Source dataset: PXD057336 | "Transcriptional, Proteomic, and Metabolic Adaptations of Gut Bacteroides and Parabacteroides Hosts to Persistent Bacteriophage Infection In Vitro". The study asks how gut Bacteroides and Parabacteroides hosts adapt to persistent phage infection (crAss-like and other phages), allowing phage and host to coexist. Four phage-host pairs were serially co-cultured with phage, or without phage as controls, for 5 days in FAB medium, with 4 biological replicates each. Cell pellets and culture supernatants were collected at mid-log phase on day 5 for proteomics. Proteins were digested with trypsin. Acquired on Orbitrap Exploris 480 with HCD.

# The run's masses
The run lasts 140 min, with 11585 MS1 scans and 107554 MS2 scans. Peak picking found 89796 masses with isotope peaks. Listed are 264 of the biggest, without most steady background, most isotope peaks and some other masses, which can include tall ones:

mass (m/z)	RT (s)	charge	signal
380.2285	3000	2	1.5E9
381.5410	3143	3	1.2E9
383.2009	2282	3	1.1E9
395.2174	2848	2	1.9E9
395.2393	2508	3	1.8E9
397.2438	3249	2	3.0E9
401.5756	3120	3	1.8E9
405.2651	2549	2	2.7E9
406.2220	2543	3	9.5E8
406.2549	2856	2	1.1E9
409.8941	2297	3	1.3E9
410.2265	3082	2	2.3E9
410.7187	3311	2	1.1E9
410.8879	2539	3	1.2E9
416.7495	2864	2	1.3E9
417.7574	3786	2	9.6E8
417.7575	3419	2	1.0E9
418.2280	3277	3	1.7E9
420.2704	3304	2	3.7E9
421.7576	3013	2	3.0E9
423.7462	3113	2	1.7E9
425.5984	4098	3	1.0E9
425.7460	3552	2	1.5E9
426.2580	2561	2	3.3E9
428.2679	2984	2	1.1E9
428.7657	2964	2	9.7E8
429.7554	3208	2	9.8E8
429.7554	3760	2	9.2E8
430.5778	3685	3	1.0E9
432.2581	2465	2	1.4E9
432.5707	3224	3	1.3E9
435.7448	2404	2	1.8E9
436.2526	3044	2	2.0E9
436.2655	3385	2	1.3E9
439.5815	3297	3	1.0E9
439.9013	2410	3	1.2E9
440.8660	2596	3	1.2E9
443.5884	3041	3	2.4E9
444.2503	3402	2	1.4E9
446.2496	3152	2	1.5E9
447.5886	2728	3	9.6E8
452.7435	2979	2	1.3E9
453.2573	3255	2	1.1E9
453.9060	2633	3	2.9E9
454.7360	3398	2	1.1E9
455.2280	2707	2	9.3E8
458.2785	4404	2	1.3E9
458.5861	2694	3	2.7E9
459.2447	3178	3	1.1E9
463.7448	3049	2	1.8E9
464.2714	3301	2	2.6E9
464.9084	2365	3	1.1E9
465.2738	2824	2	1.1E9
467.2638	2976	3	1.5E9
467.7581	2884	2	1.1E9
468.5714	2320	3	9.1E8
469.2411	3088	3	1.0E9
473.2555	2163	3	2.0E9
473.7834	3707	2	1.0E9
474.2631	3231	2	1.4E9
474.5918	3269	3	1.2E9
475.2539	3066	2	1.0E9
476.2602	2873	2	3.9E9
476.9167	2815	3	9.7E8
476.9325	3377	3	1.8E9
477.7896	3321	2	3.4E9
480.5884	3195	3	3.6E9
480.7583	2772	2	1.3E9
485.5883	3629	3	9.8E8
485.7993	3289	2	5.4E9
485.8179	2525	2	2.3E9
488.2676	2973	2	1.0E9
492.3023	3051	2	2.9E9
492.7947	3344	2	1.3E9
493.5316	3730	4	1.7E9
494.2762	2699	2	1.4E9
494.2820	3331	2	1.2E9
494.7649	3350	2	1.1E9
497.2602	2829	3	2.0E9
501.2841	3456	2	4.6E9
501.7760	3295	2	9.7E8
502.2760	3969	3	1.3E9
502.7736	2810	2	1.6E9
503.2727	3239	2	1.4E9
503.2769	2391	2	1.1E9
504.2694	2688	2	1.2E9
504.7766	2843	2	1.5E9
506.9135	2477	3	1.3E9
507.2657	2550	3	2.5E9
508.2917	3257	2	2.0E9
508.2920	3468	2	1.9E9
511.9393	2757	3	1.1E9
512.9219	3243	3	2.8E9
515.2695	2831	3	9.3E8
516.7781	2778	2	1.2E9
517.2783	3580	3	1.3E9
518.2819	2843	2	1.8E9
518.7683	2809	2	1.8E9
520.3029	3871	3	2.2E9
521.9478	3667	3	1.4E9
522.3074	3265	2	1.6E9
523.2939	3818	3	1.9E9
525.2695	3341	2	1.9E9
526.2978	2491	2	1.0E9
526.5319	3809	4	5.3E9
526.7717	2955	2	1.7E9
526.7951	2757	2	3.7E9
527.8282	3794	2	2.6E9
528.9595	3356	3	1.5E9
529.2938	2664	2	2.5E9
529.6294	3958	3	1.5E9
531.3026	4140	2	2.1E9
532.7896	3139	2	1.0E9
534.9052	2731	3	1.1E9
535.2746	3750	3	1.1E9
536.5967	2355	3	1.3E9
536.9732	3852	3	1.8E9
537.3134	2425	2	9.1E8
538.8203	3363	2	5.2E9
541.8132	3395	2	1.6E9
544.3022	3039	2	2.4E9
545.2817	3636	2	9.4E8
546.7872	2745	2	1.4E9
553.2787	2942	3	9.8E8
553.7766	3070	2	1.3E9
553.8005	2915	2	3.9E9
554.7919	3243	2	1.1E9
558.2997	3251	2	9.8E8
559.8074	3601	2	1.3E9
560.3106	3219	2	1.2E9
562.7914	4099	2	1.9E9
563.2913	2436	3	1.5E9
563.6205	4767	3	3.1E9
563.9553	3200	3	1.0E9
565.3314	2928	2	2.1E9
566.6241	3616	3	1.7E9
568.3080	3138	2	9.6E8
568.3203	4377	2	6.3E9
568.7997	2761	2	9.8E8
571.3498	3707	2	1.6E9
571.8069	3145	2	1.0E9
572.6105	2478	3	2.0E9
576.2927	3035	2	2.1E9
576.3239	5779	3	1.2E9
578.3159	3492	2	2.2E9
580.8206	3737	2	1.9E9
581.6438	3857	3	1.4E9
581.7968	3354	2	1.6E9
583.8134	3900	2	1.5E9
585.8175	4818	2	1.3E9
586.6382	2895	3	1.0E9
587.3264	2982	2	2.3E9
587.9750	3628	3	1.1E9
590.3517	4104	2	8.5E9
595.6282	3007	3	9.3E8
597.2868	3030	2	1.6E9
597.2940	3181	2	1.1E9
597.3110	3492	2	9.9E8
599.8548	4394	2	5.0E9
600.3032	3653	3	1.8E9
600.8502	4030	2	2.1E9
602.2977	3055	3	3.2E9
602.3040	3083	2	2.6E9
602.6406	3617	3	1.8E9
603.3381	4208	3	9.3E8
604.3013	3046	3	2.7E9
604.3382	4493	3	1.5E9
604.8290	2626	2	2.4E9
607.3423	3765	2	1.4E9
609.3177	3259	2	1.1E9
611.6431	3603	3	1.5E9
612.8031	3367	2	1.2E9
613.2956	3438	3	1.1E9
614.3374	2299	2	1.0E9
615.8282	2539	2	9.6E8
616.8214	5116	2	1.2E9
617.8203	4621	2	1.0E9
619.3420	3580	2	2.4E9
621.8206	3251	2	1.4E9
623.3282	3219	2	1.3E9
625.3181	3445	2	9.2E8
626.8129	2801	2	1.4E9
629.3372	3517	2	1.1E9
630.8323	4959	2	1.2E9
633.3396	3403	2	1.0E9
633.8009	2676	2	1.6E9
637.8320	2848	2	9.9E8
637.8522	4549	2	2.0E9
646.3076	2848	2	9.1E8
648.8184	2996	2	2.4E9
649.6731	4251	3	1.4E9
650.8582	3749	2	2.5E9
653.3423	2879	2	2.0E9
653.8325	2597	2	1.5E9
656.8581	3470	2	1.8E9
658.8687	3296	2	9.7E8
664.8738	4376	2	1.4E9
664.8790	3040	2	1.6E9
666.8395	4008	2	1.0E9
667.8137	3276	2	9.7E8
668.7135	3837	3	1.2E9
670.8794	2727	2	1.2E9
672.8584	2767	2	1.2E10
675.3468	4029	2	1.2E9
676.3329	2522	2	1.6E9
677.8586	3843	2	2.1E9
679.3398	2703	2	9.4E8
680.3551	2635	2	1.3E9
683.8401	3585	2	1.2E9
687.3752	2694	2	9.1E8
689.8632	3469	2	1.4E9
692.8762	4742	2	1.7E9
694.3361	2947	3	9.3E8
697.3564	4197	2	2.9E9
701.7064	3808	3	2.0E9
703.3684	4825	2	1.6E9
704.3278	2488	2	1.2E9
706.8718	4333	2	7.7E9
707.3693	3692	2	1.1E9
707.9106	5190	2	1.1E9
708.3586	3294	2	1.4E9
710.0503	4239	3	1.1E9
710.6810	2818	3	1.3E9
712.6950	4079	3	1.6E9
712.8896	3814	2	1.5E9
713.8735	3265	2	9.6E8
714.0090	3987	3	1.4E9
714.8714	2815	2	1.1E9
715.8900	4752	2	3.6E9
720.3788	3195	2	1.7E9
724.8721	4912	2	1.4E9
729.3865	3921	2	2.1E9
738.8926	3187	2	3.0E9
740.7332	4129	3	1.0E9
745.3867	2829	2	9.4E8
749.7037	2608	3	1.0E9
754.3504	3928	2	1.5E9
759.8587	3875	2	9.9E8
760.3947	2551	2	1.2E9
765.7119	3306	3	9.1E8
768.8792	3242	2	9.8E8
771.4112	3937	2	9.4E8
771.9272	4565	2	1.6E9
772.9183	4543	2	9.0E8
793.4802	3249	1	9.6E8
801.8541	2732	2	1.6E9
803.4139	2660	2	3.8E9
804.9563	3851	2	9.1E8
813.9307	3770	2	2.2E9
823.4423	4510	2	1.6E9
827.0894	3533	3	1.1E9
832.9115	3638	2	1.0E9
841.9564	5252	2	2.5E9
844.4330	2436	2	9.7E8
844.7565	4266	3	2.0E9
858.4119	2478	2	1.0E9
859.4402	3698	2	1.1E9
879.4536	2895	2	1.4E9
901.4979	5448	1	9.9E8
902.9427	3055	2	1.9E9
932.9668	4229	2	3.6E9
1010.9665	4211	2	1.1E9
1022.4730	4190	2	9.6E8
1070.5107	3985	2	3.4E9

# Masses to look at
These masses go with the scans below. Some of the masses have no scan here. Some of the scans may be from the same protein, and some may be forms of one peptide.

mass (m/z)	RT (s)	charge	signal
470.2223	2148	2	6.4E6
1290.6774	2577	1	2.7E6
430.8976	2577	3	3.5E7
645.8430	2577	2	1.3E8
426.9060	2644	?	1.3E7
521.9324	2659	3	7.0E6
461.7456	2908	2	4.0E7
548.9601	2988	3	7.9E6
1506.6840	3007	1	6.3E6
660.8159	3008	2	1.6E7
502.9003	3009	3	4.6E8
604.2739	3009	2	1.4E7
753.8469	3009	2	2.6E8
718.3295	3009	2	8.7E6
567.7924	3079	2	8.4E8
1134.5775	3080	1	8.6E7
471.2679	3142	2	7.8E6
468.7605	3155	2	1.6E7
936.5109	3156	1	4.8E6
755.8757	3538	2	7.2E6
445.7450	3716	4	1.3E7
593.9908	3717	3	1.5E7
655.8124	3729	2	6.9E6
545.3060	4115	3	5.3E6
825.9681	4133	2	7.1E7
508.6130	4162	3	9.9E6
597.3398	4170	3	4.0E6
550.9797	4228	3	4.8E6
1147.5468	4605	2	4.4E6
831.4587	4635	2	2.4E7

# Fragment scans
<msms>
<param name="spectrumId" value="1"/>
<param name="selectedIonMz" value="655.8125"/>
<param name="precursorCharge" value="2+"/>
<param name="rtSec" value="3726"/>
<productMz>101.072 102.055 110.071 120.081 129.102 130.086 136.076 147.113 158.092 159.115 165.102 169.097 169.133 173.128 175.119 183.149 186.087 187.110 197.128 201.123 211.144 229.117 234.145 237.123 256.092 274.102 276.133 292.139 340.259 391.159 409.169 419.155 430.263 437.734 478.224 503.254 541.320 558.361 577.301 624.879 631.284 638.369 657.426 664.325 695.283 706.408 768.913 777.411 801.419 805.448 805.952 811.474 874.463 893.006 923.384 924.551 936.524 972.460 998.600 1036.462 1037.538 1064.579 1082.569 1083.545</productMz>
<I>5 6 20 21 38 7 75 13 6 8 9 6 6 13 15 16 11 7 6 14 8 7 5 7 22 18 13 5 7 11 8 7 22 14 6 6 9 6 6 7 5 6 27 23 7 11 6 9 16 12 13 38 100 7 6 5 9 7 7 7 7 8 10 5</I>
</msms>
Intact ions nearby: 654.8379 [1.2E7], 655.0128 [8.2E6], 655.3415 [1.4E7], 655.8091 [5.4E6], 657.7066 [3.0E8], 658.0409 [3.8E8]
Fragment assignments: no ion series assigned
Match: none found

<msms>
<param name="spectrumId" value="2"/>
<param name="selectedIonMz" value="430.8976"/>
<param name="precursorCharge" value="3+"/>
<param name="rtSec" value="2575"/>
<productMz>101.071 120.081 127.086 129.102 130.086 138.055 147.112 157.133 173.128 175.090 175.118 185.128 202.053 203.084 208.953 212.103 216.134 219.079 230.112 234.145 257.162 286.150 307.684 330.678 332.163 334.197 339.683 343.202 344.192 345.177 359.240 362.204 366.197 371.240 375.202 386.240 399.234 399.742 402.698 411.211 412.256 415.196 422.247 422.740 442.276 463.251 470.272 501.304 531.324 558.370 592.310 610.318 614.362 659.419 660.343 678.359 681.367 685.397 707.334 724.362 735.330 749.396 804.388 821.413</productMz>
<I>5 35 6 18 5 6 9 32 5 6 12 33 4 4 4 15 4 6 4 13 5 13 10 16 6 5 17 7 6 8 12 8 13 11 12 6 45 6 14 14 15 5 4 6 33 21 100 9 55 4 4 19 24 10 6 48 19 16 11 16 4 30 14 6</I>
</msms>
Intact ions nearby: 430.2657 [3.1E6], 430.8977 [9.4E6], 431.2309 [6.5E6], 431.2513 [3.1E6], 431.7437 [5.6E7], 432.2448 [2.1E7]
Fragment assignments: 101.071 = immonium Q | 120.081 = immonium F | 129.102 = y1-H2O | 130.086 = y1-NH3 | 147.112 = y1 | 157.133 = int LA-CO | 185.128 = int LA | 212.103 = int PN | 216.134 = y2-H2O | 230.112 = int TQ | 234.145 = y2 | 286.150 = b2 | 344.192 = y3-H2O | 345.177 = y3-NH3 | 362.204 = y3 | 371.240 = a3 | 399.234 = b3 | 402.698 = y7-NH3++ | 411.211 = y7++ | 442.276 = a4 | 463.251 = y4 | 470.272 = b4 | 592.310 = y5-H2O | 610.318 = y5 | 681.367 = b6 | 707.334 = y6-NH3 | 724.362 = y6 | 804.388 = y7-NH3 | 821.413 = y7
Match: RELAPNFTQSK
Estimated probability: 99%
Other candidates: none close
From: a variant or close relative of Small ribosomal subunit protein uS3 (rpsC, Q8A482, Bacteroides thetaiotaomicron)

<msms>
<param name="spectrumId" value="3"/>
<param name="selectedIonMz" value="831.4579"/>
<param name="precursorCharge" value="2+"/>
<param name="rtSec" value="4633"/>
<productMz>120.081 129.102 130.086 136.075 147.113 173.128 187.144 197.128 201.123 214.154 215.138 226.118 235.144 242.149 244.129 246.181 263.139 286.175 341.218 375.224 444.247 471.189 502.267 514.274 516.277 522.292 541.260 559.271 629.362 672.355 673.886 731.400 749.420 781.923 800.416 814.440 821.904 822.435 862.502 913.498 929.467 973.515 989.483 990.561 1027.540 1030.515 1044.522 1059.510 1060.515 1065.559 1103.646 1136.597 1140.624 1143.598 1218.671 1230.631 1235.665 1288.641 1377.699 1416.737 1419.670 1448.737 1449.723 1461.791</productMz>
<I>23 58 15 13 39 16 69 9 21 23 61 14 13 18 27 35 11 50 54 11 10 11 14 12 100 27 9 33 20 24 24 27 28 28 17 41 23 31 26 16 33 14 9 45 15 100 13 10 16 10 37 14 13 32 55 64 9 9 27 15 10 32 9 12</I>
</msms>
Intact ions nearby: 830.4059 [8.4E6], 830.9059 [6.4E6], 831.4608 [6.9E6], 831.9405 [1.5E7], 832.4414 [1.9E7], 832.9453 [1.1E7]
Fragment assignments: 120.081 = immonium F | 129.102 = y1-H2O | 130.086 = y1-NH3 | 147.113 = y1 | 173.128 = a2 | 201.123 = b2 | 246.181 = y2 | 341.218 = int INI | 375.224 = y3 | 444.247 = b4 | 514.274 = b9++ | 522.292 = y4 | 541.260 = b5-H2O | 559.271 = b5 | 672.355 = b6 | 673.886 = y11++ | 731.400 = y12++ | 749.420 = y6 | 781.923 = y13++ | 800.416 = b7 | 862.502 = y7 | 913.498 = b8 | 990.561 = y8 | 1027.540 = b9 | 1103.646 = y9 | 1140.624 = b10 | 1218.671 = y10 | 1416.737 = b12 | 1461.791 = y12
Match: VTDKDIQINIFEVK
Estimated probability: 99%
Other candidates: none close
From: Small ribosomal subunit protein uS3 (rpsC, Q8A482, Bacteroides thetaiotaomicron)
Looks chimeric with: TIAFSITDGQLPSNAK (2+), giving 215.138 = b2 | 286.175 = b3 | 516.277 = y5 | 629.362 = y6 | 814.440 = y8 | 929.467 = y9 | 1030.515 = y10 | 1143.598 = y11 | 1230.631 = y12 | 1377.699 = y13 | 1448.737 = y14

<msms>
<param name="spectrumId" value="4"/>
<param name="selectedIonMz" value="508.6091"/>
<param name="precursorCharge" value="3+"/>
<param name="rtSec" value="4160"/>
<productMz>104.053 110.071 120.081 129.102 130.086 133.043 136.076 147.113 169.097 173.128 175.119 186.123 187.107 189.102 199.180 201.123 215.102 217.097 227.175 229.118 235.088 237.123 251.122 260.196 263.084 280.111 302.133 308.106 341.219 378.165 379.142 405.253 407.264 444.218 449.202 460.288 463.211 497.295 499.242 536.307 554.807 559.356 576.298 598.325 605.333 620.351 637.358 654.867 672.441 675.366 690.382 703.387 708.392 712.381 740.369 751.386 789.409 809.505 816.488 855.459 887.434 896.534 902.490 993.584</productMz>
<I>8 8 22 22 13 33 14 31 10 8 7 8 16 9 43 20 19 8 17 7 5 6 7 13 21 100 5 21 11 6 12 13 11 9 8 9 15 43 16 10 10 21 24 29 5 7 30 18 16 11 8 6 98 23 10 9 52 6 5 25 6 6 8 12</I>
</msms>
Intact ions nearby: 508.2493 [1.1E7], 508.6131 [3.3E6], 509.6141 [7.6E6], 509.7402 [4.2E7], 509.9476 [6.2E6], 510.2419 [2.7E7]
Fragment assignments: 110.071 = immonium H | 175.119 = y1 | 186.123 = y3-H2O++ | 187.107 = a2 | 215.102 = b2 | 405.253 = y7++ | 460.288 = y4 | 497.295 = y9++ | 554.807 = y10++ | 559.356 = y5 | 598.325 = y11++ | 654.867 = y12++ | 672.441 = y6 | 712.381 = y13++ | 809.505 = y7 | 896.534 = y8 | 993.584 = y9
Match: VDISDPSHIVAITR via the M+1 peak
Estimated probability: 99%
Other candidates: none close
From: Glycosyl hydrolase-like 10 domain-containing protein (DWZ95_12595, A0A415N831, Bacteroides intestinalis)

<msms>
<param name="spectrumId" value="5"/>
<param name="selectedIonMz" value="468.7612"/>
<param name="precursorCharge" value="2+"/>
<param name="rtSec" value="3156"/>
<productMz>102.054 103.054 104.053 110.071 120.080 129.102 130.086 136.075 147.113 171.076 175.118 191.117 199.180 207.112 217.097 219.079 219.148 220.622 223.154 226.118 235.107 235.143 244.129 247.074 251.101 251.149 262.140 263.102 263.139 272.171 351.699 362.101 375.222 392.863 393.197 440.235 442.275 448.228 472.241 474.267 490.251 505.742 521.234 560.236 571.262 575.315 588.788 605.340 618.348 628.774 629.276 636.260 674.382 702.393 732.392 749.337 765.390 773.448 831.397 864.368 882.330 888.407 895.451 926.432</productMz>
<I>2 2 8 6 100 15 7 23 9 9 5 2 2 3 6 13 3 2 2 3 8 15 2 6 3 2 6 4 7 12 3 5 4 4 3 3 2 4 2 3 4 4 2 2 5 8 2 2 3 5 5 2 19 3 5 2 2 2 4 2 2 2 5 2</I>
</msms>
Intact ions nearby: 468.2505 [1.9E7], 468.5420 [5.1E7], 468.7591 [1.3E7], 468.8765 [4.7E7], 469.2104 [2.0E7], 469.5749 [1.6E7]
Fragment assignments: 136.075 = immonium Y | 175.118 = y1 | 235.143 = a2 | 263.139 = b2 | 474.267 = y4 | 575.315 = y5 | 674.382 = y6 | 773.448 = y7
Match: YVVTALDR
Estimated probability: 99%
Other candidates: none close
From: Glycosyl hydrolase-like 10 domain-containing protein (DWZ95_12595, A0A415N831, Bacteroides intestinalis)
Looks chimeric with: FDMDYNKDIDK (3+), giving 147.113 = y1 | 262.140 = y2 | 263.102 = b2 | 375.222 = y3 | 490.251 = y4 | 618.348 = y5 | 732.392 = y6 | 895.451 = y7

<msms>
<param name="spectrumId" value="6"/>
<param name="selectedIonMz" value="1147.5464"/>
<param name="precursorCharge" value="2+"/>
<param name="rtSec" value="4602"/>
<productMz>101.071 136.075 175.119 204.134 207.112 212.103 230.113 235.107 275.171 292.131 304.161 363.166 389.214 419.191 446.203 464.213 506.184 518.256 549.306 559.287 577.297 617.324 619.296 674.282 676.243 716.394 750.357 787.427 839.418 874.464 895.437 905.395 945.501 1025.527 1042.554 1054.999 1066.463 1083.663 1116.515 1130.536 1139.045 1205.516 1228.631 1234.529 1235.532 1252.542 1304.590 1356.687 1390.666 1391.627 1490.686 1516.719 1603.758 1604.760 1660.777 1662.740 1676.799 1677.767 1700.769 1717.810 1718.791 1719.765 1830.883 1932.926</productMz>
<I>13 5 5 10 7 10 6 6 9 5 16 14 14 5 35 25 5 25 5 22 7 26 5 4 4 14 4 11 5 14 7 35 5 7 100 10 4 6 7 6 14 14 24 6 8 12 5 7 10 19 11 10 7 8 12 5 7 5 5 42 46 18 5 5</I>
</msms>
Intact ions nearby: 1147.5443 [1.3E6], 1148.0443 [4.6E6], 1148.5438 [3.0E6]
Fragment assignments: 101.071 = immonium Q | 136.075 = immonium Y | 204.134 = y2 | 207.112 = a2 | 212.103 = int QT-H2O | 230.113 = int QT | 235.107 = b2 | 275.171 = y3 | 292.131 = int YQ | 363.166 = b3 | 389.214 = y4 | 446.203 = b4-H2O | 464.213 = b4 | 518.256 = y5 | 549.306 = a5 | 559.287 = b5-H2O | 577.297 = b5 | 617.324 = y6 | 716.394 = y7 | 750.357 = y14-NH3++ | 787.427 = y8 | 874.464 = y9 | 945.501 = y10 | 1025.527 = y11-NH3 | 1042.554 = y11 | 1066.463 = b10 | 1139.045 = parent-NH3++ | 1228.631 = y12 | 1234.529 = b11-H2O | 1235.532 = b11-H2O 13C | 1252.542 = b11 | 1356.687 = y13 | 1516.719 = y14 | 1603.758 = y15 | 1604.760 = y15 13C | 1660.777 = y16 | 1677.767 = b16 | 1700.769 = y17-NH3 | 1717.810 = y17 | 1830.883 = y18
Match: AYQTIGGSC(cam)QWPASAVVENAGK
Estimated probability: 99%
Other candidates: none close
From: Glycosyl hydrolase-like 10 domain-containing protein (DWZ95_12595, A0A415N831, Bacteroides intestinalis)
Looks chimeric with: ADFGDLSVVSVYHPSGTSGDER (2+), giving 175.119 = y1 | 304.161 = y2 | 419.191 = y3 | 506.184 = b5 | 905.395 = y9 | 1205.516 = y11 | 1304.590 = y12 | 1390.666 = b13 | 1490.686 = y14

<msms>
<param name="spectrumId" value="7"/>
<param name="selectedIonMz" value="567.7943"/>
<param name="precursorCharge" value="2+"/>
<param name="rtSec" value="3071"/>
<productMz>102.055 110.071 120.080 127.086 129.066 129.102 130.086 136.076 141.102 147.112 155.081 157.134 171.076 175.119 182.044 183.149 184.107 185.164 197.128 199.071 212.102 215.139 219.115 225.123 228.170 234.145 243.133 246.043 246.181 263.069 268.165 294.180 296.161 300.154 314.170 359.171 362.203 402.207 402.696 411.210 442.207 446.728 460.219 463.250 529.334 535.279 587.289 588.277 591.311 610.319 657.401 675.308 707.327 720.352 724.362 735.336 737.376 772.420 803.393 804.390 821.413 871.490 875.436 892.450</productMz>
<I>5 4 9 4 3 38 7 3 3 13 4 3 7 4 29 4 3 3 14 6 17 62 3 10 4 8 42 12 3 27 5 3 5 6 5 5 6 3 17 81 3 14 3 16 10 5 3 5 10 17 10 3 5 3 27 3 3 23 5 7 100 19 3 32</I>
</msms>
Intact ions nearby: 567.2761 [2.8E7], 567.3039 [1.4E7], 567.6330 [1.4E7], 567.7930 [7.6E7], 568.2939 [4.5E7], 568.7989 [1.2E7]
Compared with scan 2, the neutral mass is about 156.10 Da lighter. Shared peaks include scan 2's y1, y2, y3, y4, y5, y6, y7 and y7++. Moved by the same mass: that scan's b3 to 243.133 (b2 here), b4 to 314.170 (b3 here).
Fragment assignments: 102.055 = a1 | 120.080 = immonium F | 129.102 = y1-H2O | 130.086 = y1-NH3 | 147.112 = y1 | 184.107 = int PN-CO | 212.102 = int PN | 215.139 = a2 | 225.123 = b2-H2O | 234.145 = y2 | 243.133 = b2 | 296.161 = b3-H2O | 314.170 = b3 | 359.171 = int PNF | 362.203 = y3 | 402.207 = y7-H2O++ | 402.696 = y7-NH3++ | 411.210 = y7++ | 446.728 = y8++ | 460.219 = int PNFT | 463.250 = y4 | 588.277 = int PNFTQ | 610.319 = y5 | 675.308 = int PNFTQS | 724.362 = y6 | 804.390 = y7-NH3 | 821.413 = y7 | 892.450 = y8
Match: ELAPNFTQSK
Estimated probability: 99%
Other candidates: none close
From: Small ribosomal subunit protein uS3 (rpsC, Q8A482, Bacteroides thetaiotaomicron)

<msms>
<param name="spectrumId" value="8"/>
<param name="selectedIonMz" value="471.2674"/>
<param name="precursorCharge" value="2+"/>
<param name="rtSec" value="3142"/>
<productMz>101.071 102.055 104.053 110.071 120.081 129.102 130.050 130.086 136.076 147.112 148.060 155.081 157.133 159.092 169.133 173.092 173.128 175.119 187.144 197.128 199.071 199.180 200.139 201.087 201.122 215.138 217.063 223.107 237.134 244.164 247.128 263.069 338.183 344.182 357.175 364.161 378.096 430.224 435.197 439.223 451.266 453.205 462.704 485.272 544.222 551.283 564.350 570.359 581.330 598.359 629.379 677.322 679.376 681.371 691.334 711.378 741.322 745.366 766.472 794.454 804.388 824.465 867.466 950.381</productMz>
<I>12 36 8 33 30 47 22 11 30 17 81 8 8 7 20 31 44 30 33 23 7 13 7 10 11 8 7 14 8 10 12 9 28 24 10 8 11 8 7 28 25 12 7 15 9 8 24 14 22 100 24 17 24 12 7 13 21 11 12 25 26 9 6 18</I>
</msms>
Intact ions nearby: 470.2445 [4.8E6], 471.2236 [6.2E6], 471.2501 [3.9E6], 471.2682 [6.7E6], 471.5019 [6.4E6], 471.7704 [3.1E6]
Fragment assignments: 102.055 = immonium E | 130.050 = y1-H2O | 148.060 = y1 | 247.128 = y2 | 344.182 = y3 | 357.175 = int IEN | 485.272 = b4 | 570.359 = a5 | 581.330 = b5-NH3 | 598.359 = b5
Match: KIENLPVE
Estimated probability: 99%
Other candidates: none close
From: DUF3823 domain-containing protein (DWX27_12010, A0A3E4L365, Bacteroides intestinalis)
Looks chimeric with: M(ox)DDLIYR (2+), giving 175.119 = y1 | 263.069 = b2 | 338.183 = y2 | 378.096 = b3 | 451.266 = y3 | 564.350 = y4 | 679.376 = y5

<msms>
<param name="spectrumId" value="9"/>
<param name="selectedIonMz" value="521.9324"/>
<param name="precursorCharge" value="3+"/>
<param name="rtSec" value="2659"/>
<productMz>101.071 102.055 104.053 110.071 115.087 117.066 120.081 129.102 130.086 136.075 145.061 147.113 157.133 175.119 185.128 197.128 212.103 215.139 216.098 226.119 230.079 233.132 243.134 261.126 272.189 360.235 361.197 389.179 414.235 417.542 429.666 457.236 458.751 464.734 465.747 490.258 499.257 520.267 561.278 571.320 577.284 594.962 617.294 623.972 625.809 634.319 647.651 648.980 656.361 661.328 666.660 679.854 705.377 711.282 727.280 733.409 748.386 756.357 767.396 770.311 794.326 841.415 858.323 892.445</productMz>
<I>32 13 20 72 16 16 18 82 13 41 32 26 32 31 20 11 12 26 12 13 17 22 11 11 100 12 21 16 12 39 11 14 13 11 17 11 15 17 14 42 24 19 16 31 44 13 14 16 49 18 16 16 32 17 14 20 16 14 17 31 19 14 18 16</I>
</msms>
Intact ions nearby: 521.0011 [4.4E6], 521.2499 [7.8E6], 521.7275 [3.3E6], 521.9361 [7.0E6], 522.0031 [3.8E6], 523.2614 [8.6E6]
Compared with scan 7, the neutral mass is about 429.20 Da heavier. Shared peaks include scan 7's b2. Shifted by that mass, divided by the ion's charge: that scan's y4 to 892.445 (y8 here), y7++ to 625.809 (y11++ here), y8++ to 661.328 (y12++ here).
Fragment assignments: 101.071 = immonium Q | 102.055 = a1 | 120.081 = immonium F | 175.119 = y1 | 215.139 = a2 | 216.098 = y4-NH3++ | 243.134 = b2 | 417.542 = y11+++ | 520.267 = y9++ | 577.284 = y10++ | 617.294 = y11-NH3++ | 625.809 = y11++ | 661.328 = y12++ | 756.357 = b7-NH3 | 892.445 = y8
Match: ELAPNFTQSKESGR
Estimated probability: 90%
Other candidates: none close
From: Small ribosomal subunit protein uS3 (rpsC, Q8A482, Bacteroides thetaiotaomicron)

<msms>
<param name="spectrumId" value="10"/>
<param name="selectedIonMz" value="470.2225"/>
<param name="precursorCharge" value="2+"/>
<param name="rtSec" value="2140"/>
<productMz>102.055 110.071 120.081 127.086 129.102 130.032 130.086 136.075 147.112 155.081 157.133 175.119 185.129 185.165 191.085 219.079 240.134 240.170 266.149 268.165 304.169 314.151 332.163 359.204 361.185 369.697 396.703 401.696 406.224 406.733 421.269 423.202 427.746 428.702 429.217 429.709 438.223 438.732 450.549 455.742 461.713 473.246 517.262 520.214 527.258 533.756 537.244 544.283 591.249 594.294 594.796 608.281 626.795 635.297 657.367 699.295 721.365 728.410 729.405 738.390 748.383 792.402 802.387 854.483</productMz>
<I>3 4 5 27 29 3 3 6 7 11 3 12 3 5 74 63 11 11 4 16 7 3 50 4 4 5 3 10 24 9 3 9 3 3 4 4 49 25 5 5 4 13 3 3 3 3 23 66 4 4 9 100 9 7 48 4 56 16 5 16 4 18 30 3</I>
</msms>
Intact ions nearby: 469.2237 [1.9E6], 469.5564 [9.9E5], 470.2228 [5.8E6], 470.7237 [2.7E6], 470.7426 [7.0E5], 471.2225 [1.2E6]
Fragment assignments: 155.081 = b2-CH4SO | 157.133 = int AI-CO | 175.119 = y1 | 185.129 = int AI | 191.085 = a2 | 219.079 = b2 | 268.165 = b3-CH4SO | 304.169 = a3 | 314.151 = b3-H2O | 332.163 = b3 | 359.204 = y3-CH4SO | 361.185 = y6++ | 396.703 = y7++ | 423.202 = y3 | 438.223 = parent-CH4SO++ | 461.713 = parent-NH3++ | 473.246 = y4-CH4SO | 520.214 = y4-NH3 | 537.244 = y4 | 544.283 = y5-CH4SO | 591.249 = y5-NH3 | 608.281 = y5 | 657.367 = y6-CH4SO | 721.365 = y6 | 792.402 = y7
Match: M(ox)AIANTM(ox)R
Estimated probability: 99%
Other candidates: none close
From: Small ribosomal subunit protein uS3 (rpsC, Q8A482, Bacteroides thetaiotaomicron)

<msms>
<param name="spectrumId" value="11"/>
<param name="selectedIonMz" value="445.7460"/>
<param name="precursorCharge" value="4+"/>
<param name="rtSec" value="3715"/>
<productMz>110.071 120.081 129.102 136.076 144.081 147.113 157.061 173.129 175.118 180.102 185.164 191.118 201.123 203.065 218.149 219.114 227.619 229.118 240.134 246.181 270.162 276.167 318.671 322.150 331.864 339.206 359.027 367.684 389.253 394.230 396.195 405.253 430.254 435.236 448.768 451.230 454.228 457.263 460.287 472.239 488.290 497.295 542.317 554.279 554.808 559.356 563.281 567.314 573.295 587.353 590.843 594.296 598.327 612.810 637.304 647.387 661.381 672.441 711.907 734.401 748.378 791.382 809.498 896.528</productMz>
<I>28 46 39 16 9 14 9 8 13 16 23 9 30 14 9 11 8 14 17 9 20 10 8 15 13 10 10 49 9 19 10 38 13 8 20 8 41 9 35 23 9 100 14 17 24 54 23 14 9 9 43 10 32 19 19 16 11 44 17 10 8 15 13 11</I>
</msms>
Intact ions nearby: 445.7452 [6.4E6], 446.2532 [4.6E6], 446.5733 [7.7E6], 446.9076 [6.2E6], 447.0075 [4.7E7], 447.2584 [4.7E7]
Fragment assignments: 110.071 = immonium H | 173.129 = int IS-CO | 175.118 = y1 | 201.123 = int IS | 203.065 = int SD | 227.619 = b4-H2O++ | 229.118 = int DI | 240.134 = b2-H2O | 276.167 = y2 | 322.150 = int PSH | 331.864 = y9+++ | 339.206 = b3-H2O | 389.253 = y3 | 405.253 = y7++ | 435.236 = int PSHI | 448.768 = y8++ | 454.228 = b4-H2O | 460.287 = y4 | 472.239 = b4 | 488.290 = y9-H2O++ | 497.295 = y9++ | 554.808 = y10++ | 559.356 = y5 | 567.314 = b5-H2O | 598.327 = y11++ | 672.441 = y6 | 809.498 = y7 | 896.528 = y8
Match: EKVDISDPSHIVAITR
Estimated probability: 99%
Other candidates: none close
From: Glycosyl hydrolase-like 10 domain-containing protein (DWZ95_12595, A0A415N831, Bacteroides intestinalis)

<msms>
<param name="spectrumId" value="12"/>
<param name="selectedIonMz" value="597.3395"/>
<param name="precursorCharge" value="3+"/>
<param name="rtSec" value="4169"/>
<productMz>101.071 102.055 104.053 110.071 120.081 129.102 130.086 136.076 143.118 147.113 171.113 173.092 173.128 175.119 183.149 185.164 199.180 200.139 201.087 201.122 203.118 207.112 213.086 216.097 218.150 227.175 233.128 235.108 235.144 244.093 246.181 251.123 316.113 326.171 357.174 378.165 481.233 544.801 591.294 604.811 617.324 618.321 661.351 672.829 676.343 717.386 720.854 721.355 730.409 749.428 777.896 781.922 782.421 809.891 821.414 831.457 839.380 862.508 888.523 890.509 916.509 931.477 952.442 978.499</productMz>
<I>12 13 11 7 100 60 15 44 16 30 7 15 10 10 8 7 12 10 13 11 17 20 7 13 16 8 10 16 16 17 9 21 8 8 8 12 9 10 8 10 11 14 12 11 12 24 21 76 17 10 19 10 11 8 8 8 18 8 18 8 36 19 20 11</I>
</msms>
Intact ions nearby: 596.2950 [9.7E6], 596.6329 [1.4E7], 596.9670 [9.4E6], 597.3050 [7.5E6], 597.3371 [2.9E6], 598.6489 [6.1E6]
Relative to scan 3, the neutral mass is about 128.10 Da heavier. Recurring here: scan 3's y1, y2, y7 and y13++.
Fragment assignments: 101.071 = immonium Q | 102.055 = immonium E | 120.081 = immonium F | 129.102 = y1-H2O | 130.086 = y1-NH3 | 147.113 = y1 | 246.181 = y2 | 781.922 = y13++ | 782.421 = y13++ 13C | 831.457 = y14++ | 862.508 = y7
Match: KVTDKDIQINIFEVK
Estimated probability: 90%
Other candidates: none close
From: Small ribosomal subunit protein uS3 (rpsC, Q8A482, Bacteroides thetaiotaomicron)

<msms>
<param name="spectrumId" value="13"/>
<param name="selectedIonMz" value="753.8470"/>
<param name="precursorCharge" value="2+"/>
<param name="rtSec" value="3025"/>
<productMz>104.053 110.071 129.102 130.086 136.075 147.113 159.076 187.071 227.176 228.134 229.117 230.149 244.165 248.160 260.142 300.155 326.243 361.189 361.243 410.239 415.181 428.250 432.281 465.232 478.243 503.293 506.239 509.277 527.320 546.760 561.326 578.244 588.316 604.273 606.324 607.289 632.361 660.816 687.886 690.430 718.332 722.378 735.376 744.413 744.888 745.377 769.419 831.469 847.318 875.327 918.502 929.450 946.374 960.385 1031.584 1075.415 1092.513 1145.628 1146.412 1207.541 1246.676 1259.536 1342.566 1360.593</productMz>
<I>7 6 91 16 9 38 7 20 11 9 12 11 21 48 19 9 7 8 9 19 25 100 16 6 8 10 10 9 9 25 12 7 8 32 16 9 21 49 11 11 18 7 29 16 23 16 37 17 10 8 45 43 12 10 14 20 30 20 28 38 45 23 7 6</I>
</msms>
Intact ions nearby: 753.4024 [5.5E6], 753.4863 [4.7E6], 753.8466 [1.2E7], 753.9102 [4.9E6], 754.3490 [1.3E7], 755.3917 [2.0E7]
Fragment assignments: 110.071 = immonium H | 129.102 = y1-H2O | 130.086 = y1-NH3 | 136.075 = immonium Y | 147.113 = y1 | 159.076 = a2 | 187.071 = b2 | 229.117 = int DI | 230.149 = y2-H2O | 248.160 = y2 | 300.155 = b3 | 361.243 = y3 | 415.181 = b4 | 432.281 = y4 | 465.232 = y8++ | 546.760 = y9++ | 561.326 = y5 | 578.244 = b5 | 604.273 = y10++ | 632.361 = y6 | 660.816 = y11++ | 718.332 = y12++ | 769.419 = y7 | 875.327 = b7 | 929.450 = y8 | 946.374 = b8 | 1075.415 = b9 | 1092.513 = y9 | 1207.541 = y10 | 1259.536 = b11 | 1342.566 = b12-H2O | 1360.593 = b12
Match: ADIDYC(cam)HAEALTK
Estimated probability: 99%
Other candidates: none close
From: Small ribosomal subunit protein uS3 (rpsC, Q8A482, Bacteroides thetaiotaomicron)
Looks chimeric with: MKTNLSSQITLNR (2+), giving 260.142 = b2 | 361.189 = b3 | 503.293 = y4 | 588.316 = b5 | 831.469 = y7 | 918.502 = y8 | 1031.584 = y9 | 1145.628 = y10 | 1246.676 = y11

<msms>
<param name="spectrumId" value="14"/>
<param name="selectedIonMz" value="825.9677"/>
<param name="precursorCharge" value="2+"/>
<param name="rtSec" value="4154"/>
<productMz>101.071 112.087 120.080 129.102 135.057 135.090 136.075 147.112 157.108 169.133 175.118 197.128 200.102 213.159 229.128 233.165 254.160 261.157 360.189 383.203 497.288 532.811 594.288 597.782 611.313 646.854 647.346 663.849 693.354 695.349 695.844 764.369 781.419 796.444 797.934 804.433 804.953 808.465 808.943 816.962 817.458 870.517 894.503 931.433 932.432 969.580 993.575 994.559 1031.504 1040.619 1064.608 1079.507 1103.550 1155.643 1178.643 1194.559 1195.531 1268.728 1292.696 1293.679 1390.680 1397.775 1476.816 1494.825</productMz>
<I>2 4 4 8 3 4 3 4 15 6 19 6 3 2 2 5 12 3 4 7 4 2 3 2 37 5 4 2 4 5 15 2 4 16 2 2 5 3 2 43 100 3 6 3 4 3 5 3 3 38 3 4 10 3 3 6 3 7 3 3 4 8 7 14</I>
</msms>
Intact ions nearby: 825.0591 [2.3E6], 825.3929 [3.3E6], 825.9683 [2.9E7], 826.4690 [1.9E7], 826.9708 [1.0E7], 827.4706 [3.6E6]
Fragment assignments: 112.087 = immonium R-NH3 | 157.108 = y1-H2O | 175.118 = y1 | 213.159 = int VI | 229.128 = y2-NH3 | 254.160 = b2 | 383.203 = b3 | 497.288 = b9++ | 532.811 = b10++ | 594.288 = b5-NH3 | 611.313 = b5 | 646.854 = b12++ | 781.419 = b7 | 816.962 = parent-H2O++ | 817.458 = parent-NH3++ | 870.517 = y8 | 894.503 = b8 | 969.580 = y9 | 993.575 = b9 | 1040.619 = y10 | 1064.608 = b10 | 1155.643 = y11 | 1178.643 = b11 | 1268.728 = y12 | 1292.696 = b12 | 1397.775 = y13 | 1476.816 = b14 | 1494.825 = y14
Match: RPELDAVIVANNIAR
Estimated probability: 99%
Other candidates: none close
From: Small ribosomal subunit protein uS3 (rpsC, Q8A482, Bacteroides thetaiotaomicron)

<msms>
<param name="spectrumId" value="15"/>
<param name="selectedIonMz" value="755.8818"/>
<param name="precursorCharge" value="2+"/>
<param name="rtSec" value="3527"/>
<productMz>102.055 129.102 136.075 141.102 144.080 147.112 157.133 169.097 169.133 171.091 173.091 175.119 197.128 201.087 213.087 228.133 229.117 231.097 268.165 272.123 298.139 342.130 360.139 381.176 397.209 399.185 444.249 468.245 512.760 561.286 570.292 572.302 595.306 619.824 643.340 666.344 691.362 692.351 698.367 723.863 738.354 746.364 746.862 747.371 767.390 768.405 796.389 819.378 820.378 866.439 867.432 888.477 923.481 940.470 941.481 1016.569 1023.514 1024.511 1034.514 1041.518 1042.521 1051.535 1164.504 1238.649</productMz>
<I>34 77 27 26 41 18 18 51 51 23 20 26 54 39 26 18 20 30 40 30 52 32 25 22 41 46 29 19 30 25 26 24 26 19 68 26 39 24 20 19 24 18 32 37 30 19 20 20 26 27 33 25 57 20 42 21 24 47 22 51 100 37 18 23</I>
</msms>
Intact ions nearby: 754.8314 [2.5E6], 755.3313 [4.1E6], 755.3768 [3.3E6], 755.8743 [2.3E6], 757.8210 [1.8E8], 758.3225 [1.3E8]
Fragment assignments: no ion series assigned
Match: unknown
Seems to contain ions of: ETEVQGVTAYADVK (2+), giving 147.112 = y1 | 231.097 = b2 | 360.139 = b3 | 595.306 = y5 | 666.344 = y6 | 767.390 = y7 | 923.481 = y9 | 1051.535 = y10

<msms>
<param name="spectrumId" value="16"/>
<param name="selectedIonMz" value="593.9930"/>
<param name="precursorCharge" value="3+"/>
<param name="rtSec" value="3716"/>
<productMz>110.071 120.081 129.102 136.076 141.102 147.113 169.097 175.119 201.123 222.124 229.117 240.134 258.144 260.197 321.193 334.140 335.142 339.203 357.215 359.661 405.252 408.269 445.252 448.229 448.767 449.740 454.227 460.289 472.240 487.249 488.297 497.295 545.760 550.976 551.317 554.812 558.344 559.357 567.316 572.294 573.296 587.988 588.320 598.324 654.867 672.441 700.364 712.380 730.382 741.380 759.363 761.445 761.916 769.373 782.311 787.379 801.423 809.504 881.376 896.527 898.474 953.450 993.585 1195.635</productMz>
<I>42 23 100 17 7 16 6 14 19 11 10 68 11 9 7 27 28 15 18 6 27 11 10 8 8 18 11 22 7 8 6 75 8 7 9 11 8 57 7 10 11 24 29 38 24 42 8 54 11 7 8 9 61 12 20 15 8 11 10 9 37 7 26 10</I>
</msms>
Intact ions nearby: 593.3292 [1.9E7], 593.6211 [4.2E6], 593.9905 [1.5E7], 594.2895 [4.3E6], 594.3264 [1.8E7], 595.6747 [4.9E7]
The same neutral mass as scan 11, in a different charge state and at about the same time. Recurring here: scan 11's y6, y7, y7++, y8, y8++, y9++, y10++ and y11++.
Fragment assignments: 110.071 = immonium H | 175.119 = y1 | 201.123 = int IS | 229.117 = int DI | 240.134 = b2-H2O | 258.144 = b2 | 339.203 = b3-H2O | 357.215 = b3 | 405.252 = y7++ | 448.767 = y8++ | 454.227 = b4-H2O | 460.289 = y4 | 472.240 = b4 | 497.295 = y9++ | 545.760 = b10-H2O++ | 550.976 = y15+++ | 554.812 = y10++ | 559.357 = y5 | 567.316 = b5-H2O | 587.988 = parent-H2O+++ | 588.320 = parent-NH3+++ | 598.324 = y11++ | 654.867 = y12++ | 672.441 = y6 | 712.380 = y13++ | 761.916 = y14++ | 769.373 = b7-H2O | 787.379 = b7 | 809.504 = y7 | 896.527 = y8 | 953.450 = b9-H2O | 993.585 = y9 | 1195.635 = y11
Match: EKVDISDPSHIVAITR
Estimated probability: 99%
Other candidates: none close
From: Glycosyl hydrolase-like 10 domain-containing protein (DWZ95_12595, A0A415N831, Bacteroides intestinalis)
Looks chimeric with: HLGPDM(ox)DVPAGDIGVGGR (3+), giving 445.252 = y5 | 730.382 = y8 | 782.311 = b7 | 801.423 = y9 | 881.376 = b8 | 898.474 = y10

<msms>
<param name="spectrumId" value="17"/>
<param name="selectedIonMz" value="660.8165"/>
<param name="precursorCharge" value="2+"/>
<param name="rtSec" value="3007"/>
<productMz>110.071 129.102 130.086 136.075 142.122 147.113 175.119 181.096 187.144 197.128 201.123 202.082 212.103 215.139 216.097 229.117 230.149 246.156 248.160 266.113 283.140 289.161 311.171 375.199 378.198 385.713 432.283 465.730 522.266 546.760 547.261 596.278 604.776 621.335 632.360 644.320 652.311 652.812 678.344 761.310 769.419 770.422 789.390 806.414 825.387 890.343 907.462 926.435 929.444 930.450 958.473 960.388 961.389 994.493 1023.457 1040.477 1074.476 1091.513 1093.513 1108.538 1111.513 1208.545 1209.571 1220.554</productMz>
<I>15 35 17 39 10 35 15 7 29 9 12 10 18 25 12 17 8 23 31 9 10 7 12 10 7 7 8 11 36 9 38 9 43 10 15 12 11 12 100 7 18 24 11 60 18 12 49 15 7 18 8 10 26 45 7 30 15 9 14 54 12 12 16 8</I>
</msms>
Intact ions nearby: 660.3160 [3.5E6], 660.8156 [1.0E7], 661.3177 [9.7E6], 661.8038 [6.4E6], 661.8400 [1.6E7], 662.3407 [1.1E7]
Relative to scan 13, the neutral mass is about 186.06 Da lighter. The two peak together, so the shorter may have broken off the longer in the ion source. Shared peaks include that scan's y1, y2, y4, y6, y7, y8 and y9++. Moved by the same mass: scan 13's b4 to 229.117 (b2 here).
Fragment assignments: 110.071 = immonium H | 129.102 = y1-H2O | 130.086 = y1-NH3 | 136.075 = immonium Y | 147.113 = y1 | 201.123 = a2 | 229.117 = b2 | 230.149 = y2-H2O | 248.160 = y2 | 432.283 = y4 | 546.760 = y9++ | 632.360 = y6 | 769.419 = y7 | 929.444 = y8 | 960.388 = b8
Match: IDYC(cam)HAEALTK
Estimated probability: 99%
Other candidates: none close
From: Small ribosomal subunit protein uS3 (rpsC, Q8A482, Bacteroides thetaiotaomicron)

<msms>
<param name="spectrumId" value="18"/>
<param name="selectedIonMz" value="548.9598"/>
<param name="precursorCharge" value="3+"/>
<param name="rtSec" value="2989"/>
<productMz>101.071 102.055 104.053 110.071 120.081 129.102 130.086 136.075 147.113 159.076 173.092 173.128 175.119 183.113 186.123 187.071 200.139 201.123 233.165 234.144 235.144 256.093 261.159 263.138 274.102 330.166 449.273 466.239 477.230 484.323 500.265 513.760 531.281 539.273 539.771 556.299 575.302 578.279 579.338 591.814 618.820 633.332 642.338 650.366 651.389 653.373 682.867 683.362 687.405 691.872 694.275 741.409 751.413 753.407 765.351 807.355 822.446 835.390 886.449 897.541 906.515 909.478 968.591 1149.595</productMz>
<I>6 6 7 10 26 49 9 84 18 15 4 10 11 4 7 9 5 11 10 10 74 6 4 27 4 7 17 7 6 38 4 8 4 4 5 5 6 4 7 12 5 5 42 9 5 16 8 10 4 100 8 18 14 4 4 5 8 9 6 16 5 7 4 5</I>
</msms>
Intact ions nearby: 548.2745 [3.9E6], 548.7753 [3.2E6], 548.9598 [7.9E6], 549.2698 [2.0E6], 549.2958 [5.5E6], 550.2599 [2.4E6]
Fragment assignments: 102.055 = immonium E | 110.071 = immonium H | 129.102 = y1-H2O | 130.086 = y1-NH3 | 136.075 = immonium Y | 147.113 = y1 | 173.092 = y3-H2O++ | 173.128 = int VT-CO | 183.113 = int VT-H2O | 201.123 = int VT | 234.144 = y2 | 235.144 = a2 | 263.138 = b2 | 477.230 = y4 | 556.299 = y9++ | 591.814 = y10++ | 633.332 = b11-NH3++ | 642.338 = y11++ | 682.867 = y12-H2O++ | 683.362 = y12-NH3++ | 691.872 = y12++ | 741.409 = y13++
Match: YVVTALDRLHNESK
Estimated probability: 90%
Other candidates: YVVTALDRIHNESK [10%]
I/L variants: identical fragment masses.
From: Glycosyl hydrolase-like 10 domain-containing protein (DWZ95_12595, A0A415N831, Bacteroides intestinalis)

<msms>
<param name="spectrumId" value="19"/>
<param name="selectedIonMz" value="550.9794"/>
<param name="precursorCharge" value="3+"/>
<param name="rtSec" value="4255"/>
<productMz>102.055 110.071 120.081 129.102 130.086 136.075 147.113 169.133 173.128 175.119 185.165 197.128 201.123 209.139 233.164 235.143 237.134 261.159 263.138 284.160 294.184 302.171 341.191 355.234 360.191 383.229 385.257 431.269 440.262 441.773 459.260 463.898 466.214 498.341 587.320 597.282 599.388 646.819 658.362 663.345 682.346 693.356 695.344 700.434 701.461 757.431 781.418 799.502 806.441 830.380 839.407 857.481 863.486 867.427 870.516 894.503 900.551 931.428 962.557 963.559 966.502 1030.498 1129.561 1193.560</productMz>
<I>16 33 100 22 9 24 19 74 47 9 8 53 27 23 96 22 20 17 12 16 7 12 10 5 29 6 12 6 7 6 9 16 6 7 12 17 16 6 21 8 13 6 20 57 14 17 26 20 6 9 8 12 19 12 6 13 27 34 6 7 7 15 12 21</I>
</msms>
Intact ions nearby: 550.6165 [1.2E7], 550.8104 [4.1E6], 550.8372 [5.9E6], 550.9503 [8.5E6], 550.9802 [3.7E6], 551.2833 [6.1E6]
Same neutral mass as scan 14, at another charge, but 2 min later. Shared peaks include scan 14's b7, b8, y1 and y8.
Fragment assignments: 102.055 = immonium E | 175.119 = y1 | 237.134 = b2-NH3 | 587.320 = y5 | 658.362 = y6 | 682.346 = b6 | 757.431 = y7 | 781.418 = b7 | 870.516 = y8 | 894.503 = b8
Match: RPELDAVIVANNIAR
Estimated probability: 90%
Other candidates: none close
From: Small ribosomal subunit protein uS3 (rpsC, Q8A482, Bacteroides thetaiotaomicron)
Looks chimeric with: FIPVYVTENM(ox)VGHK (3+), giving 147.113 = y1 | 261.159 = b2 | 341.191 = y3 | 440.262 = y4 | 830.380 = y7 | 931.428 = y8 | 1030.498 = y9 | 1193.560 = y10

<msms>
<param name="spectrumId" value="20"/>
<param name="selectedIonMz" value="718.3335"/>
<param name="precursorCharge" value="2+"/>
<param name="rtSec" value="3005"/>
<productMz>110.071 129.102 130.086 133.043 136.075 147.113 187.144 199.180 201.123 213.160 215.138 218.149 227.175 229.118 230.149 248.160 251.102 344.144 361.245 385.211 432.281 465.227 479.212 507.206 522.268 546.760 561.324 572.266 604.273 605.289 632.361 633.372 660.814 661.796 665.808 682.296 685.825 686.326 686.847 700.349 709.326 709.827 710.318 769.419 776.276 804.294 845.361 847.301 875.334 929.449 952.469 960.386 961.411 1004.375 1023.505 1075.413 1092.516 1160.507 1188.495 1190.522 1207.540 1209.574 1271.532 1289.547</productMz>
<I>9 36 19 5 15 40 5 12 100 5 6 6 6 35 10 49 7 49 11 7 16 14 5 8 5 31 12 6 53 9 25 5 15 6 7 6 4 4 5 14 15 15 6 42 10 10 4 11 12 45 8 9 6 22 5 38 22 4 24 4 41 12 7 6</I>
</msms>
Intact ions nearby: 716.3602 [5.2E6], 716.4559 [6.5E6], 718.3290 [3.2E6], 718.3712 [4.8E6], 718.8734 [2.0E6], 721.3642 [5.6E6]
Compared with scan 13, this peptide measures about 71.03 Da lighter. The two peak together, so the shorter may have broken off the longer in the ion source. Shared peaks include scan 13's y7, y8, y8++, y9, y9++, y10, y10++ and y11++. Moved by the same mass: scan 13's b5 to 507.206 (b4 here), b7 to 804.294 (b6 here), b8 to 875.334 (b7 here), b9 to 1004.375 (b8 here), b11 to 1188.495 (b10 here).
Fragment assignments: 110.071 = immonium H | 129.102 = y1-H2O | 130.086 = y1-NH3 | 133.043 = immonium C(cam) | 136.075 = immonium Y | 147.113 = y1 | 187.144 = int LT-CO | 201.123 = a2 | 215.138 = int LT | 229.118 = b2 | 230.149 = y2-H2O | 248.160 = y2 | 344.144 = b3 | 361.245 = y3 | 385.211 = y7++ | 432.281 = y4 | 465.227 = y8++ | 479.212 = a4 | 507.206 = b4 | 546.760 = y9++ | 561.324 = y5 | 604.273 = y10++ | 632.361 = y6 | 660.814 = y11++ | 709.326 = parent-H2O++ | 709.827 = parent-H2O++ 13C | 769.419 = y7 | 804.294 = b6 | 875.334 = b7 | 929.449 = y8 | 1004.375 = b8 | 1075.413 = b9 | 1092.516 = y9 | 1160.507 = a10 | 1188.495 = b10 | 1190.522 = y10-NH3 | 1207.540 = y10 | 1271.532 = b11-H2O | 1289.547 = b11
Match: DIDYC(cam)HAEALTK
Estimated probability: 99%
Other candidates: none close
From: Small ribosomal subunit protein uS3 (rpsC, Q8A482, Bacteroides thetaiotaomicron)

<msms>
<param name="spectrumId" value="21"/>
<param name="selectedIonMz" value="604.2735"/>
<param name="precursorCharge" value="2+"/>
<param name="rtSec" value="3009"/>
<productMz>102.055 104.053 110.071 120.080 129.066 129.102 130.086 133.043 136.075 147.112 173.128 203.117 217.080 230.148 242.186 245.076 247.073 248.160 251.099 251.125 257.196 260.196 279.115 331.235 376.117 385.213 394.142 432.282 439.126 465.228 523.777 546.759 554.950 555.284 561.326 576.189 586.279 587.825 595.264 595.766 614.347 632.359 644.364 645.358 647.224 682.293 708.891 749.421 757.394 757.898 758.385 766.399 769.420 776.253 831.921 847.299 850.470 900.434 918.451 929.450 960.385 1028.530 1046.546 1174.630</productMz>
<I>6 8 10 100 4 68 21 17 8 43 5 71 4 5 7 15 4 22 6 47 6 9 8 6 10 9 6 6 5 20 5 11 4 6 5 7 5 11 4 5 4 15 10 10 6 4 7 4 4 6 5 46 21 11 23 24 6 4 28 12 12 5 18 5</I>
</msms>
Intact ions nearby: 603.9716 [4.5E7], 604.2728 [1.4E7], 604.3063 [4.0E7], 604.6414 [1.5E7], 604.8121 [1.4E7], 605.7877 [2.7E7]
Relative to scan 17, this peptide measures about 113.09 Da lighter. The two peak together, so the shorter may have broken off the longer in the ion source. Shared peaks include that scan's y1, y2, y4, y6, y7, y8 and y9++. Moved by the same mass: that scan's b8 to 847.299 (b7 here).
Fragment assignments: 102.055 = immonium E | 110.071 = immonium H | 129.102 = y1-H2O | 130.086 = y1-NH3 | 133.043 = immonium C(cam) | 136.075 = immonium Y | 147.112 = y1 | 230.148 = y2-H2O | 248.160 = y2 | 251.099 = a2 | 385.213 = y7++ | 432.282 = y4 | 439.126 = b3 | 465.228 = y8++ | 546.759 = y9++ | 561.326 = y5 | 576.189 = b4 | 595.264 = parent-H2O++ | 595.766 = parent-NH3++ | 614.347 = y6-H2O | 632.359 = y6 | 647.224 = b5 | 769.420 = y7 | 847.299 = b7 | 929.450 = y8 | 960.385 = b8
Match: DYC(cam)HAEALTK
Estimated probability: 99%
Other candidates: none close
From: Small ribosomal subunit protein uS3 (rpsC, Q8A482, Bacteroides thetaiotaomicron)

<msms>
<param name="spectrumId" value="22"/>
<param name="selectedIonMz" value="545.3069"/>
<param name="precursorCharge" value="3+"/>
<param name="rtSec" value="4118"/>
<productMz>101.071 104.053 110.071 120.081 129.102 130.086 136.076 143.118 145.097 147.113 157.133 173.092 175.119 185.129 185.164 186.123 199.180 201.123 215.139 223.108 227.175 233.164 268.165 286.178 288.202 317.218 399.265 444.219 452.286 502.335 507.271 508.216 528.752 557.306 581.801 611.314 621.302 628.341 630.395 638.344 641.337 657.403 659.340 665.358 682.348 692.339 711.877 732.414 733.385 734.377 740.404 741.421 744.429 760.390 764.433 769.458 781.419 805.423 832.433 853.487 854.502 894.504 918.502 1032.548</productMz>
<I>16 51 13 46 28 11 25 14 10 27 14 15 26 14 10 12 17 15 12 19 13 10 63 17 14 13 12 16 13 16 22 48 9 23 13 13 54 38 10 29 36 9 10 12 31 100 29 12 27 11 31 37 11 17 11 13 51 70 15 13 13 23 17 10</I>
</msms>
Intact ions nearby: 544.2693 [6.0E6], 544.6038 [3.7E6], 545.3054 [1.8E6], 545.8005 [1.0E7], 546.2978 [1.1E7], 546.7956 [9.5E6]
Fragment assignments: 175.119 = y1 | 611.314 = b5 | 638.344 = b12++ | 641.337 = y6 | 682.348 = b6 | 740.404 = y7 | 781.419 = b7 | 853.487 = y8 | 894.504 = b8
Match: RPELDAVIVANN(-nh3)IAR
Estimated probability: 40%
Other candidates: RPELDAVIVAN(-nh3)NIAR [35%]
The peaks do not settle the modification site.
From: Small ribosomal subunit protein uS3 (rpsC, Q8A482, Bacteroides thetaiotaomicron), if the peptide is right

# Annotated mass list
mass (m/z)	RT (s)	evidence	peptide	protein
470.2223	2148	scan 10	M(ox)AIANTM(ox)R	rpsC
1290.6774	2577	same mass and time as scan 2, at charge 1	RELAPNFTQSK	a variant or close relative of rpsC
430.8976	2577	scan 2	RELAPNFTQSK	a variant or close relative of rpsC
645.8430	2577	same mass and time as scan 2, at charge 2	RELAPNFTQSK	a variant or close relative of rpsC
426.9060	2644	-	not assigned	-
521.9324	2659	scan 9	ELAPNFTQSKESGR	rpsC
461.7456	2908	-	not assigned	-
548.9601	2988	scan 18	YVVTALDRLHNESK	Glycosyl hydrolase-like 10 domain-containing protein (A0A415N831)
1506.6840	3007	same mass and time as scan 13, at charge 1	ADIDYC(cam)HAEALTK	rpsC
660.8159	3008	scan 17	IDYC(cam)HAEALTK	rpsC
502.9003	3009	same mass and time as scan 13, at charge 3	ADIDYC(cam)HAEALTK	rpsC
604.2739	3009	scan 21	DYC(cam)HAEALTK	rpsC
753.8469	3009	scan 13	ADIDYC(cam)HAEALTK	rpsC
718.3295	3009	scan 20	DIDYC(cam)HAEALTK	rpsC
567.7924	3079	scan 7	ELAPNFTQSK	rpsC
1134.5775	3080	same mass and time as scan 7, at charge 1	ELAPNFTQSK	rpsC
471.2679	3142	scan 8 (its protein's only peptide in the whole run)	KIENLPVE	DUF3823 domain-containing protein (A0A3E4L365) (rests on one peptide)
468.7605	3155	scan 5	YVVTALDR	Glycosyl hydrolase-like 10 domain-containing protein (A0A415N831)
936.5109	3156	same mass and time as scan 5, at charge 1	YVVTALDR	Glycosyl hydrolase-like 10 domain-containing protein (A0A415N831)
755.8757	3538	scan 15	not assigned	-
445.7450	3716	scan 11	EKVDISDPSHIVAITR	Glycosyl hydrolase-like 10 domain-containing protein (A0A415N831)
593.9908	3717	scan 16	EKVDISDPSHIVAITR	Glycosyl hydrolase-like 10 domain-containing protein (A0A415N831)
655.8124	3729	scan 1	not assigned	-
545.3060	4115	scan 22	RPELDAVIVANN(-nh3)IAR (only a guess)	rpsC, if the peptide is right
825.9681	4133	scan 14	RPELDAVIVANNIAR	rpsC
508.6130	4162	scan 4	VDISDPSHIVAITR via the M+1 peak	Glycosyl hydrolase-like 10 domain-containing protein (A0A415N831)
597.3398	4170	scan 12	KVTDKDIQINIFEVK	rpsC
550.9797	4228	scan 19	RPELDAVIVANNIAR	rpsC
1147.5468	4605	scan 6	AYQTIGGSC(cam)QWPASAVVENAGK	Glycosyl hydrolase-like 10 domain-containing protein (A0A415N831)
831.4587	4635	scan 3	VTDKDIQINIFEVK	rpsC

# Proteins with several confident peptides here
- Scans 2, 3, 7, 9, 10, 12, 13, 14, 17, 19, 20 and 21: 11 peptides of Small ribosomal subunit protein uS3 (rpsC, Q8A482, Bacteroides thetaiotaomicron) or of its close relatives. Scan 22 may belong here too.
- Scans 4, 5, 6, 11, 16 and 18: 5 peptides of Glycosyl hydrolase-like 10 domain-containing protein (DWZ95_12595, A0A415N831, Bacteroides intestinalis). These scans cover residues 358-379, 449-464 and 481-494 of its 502 residues.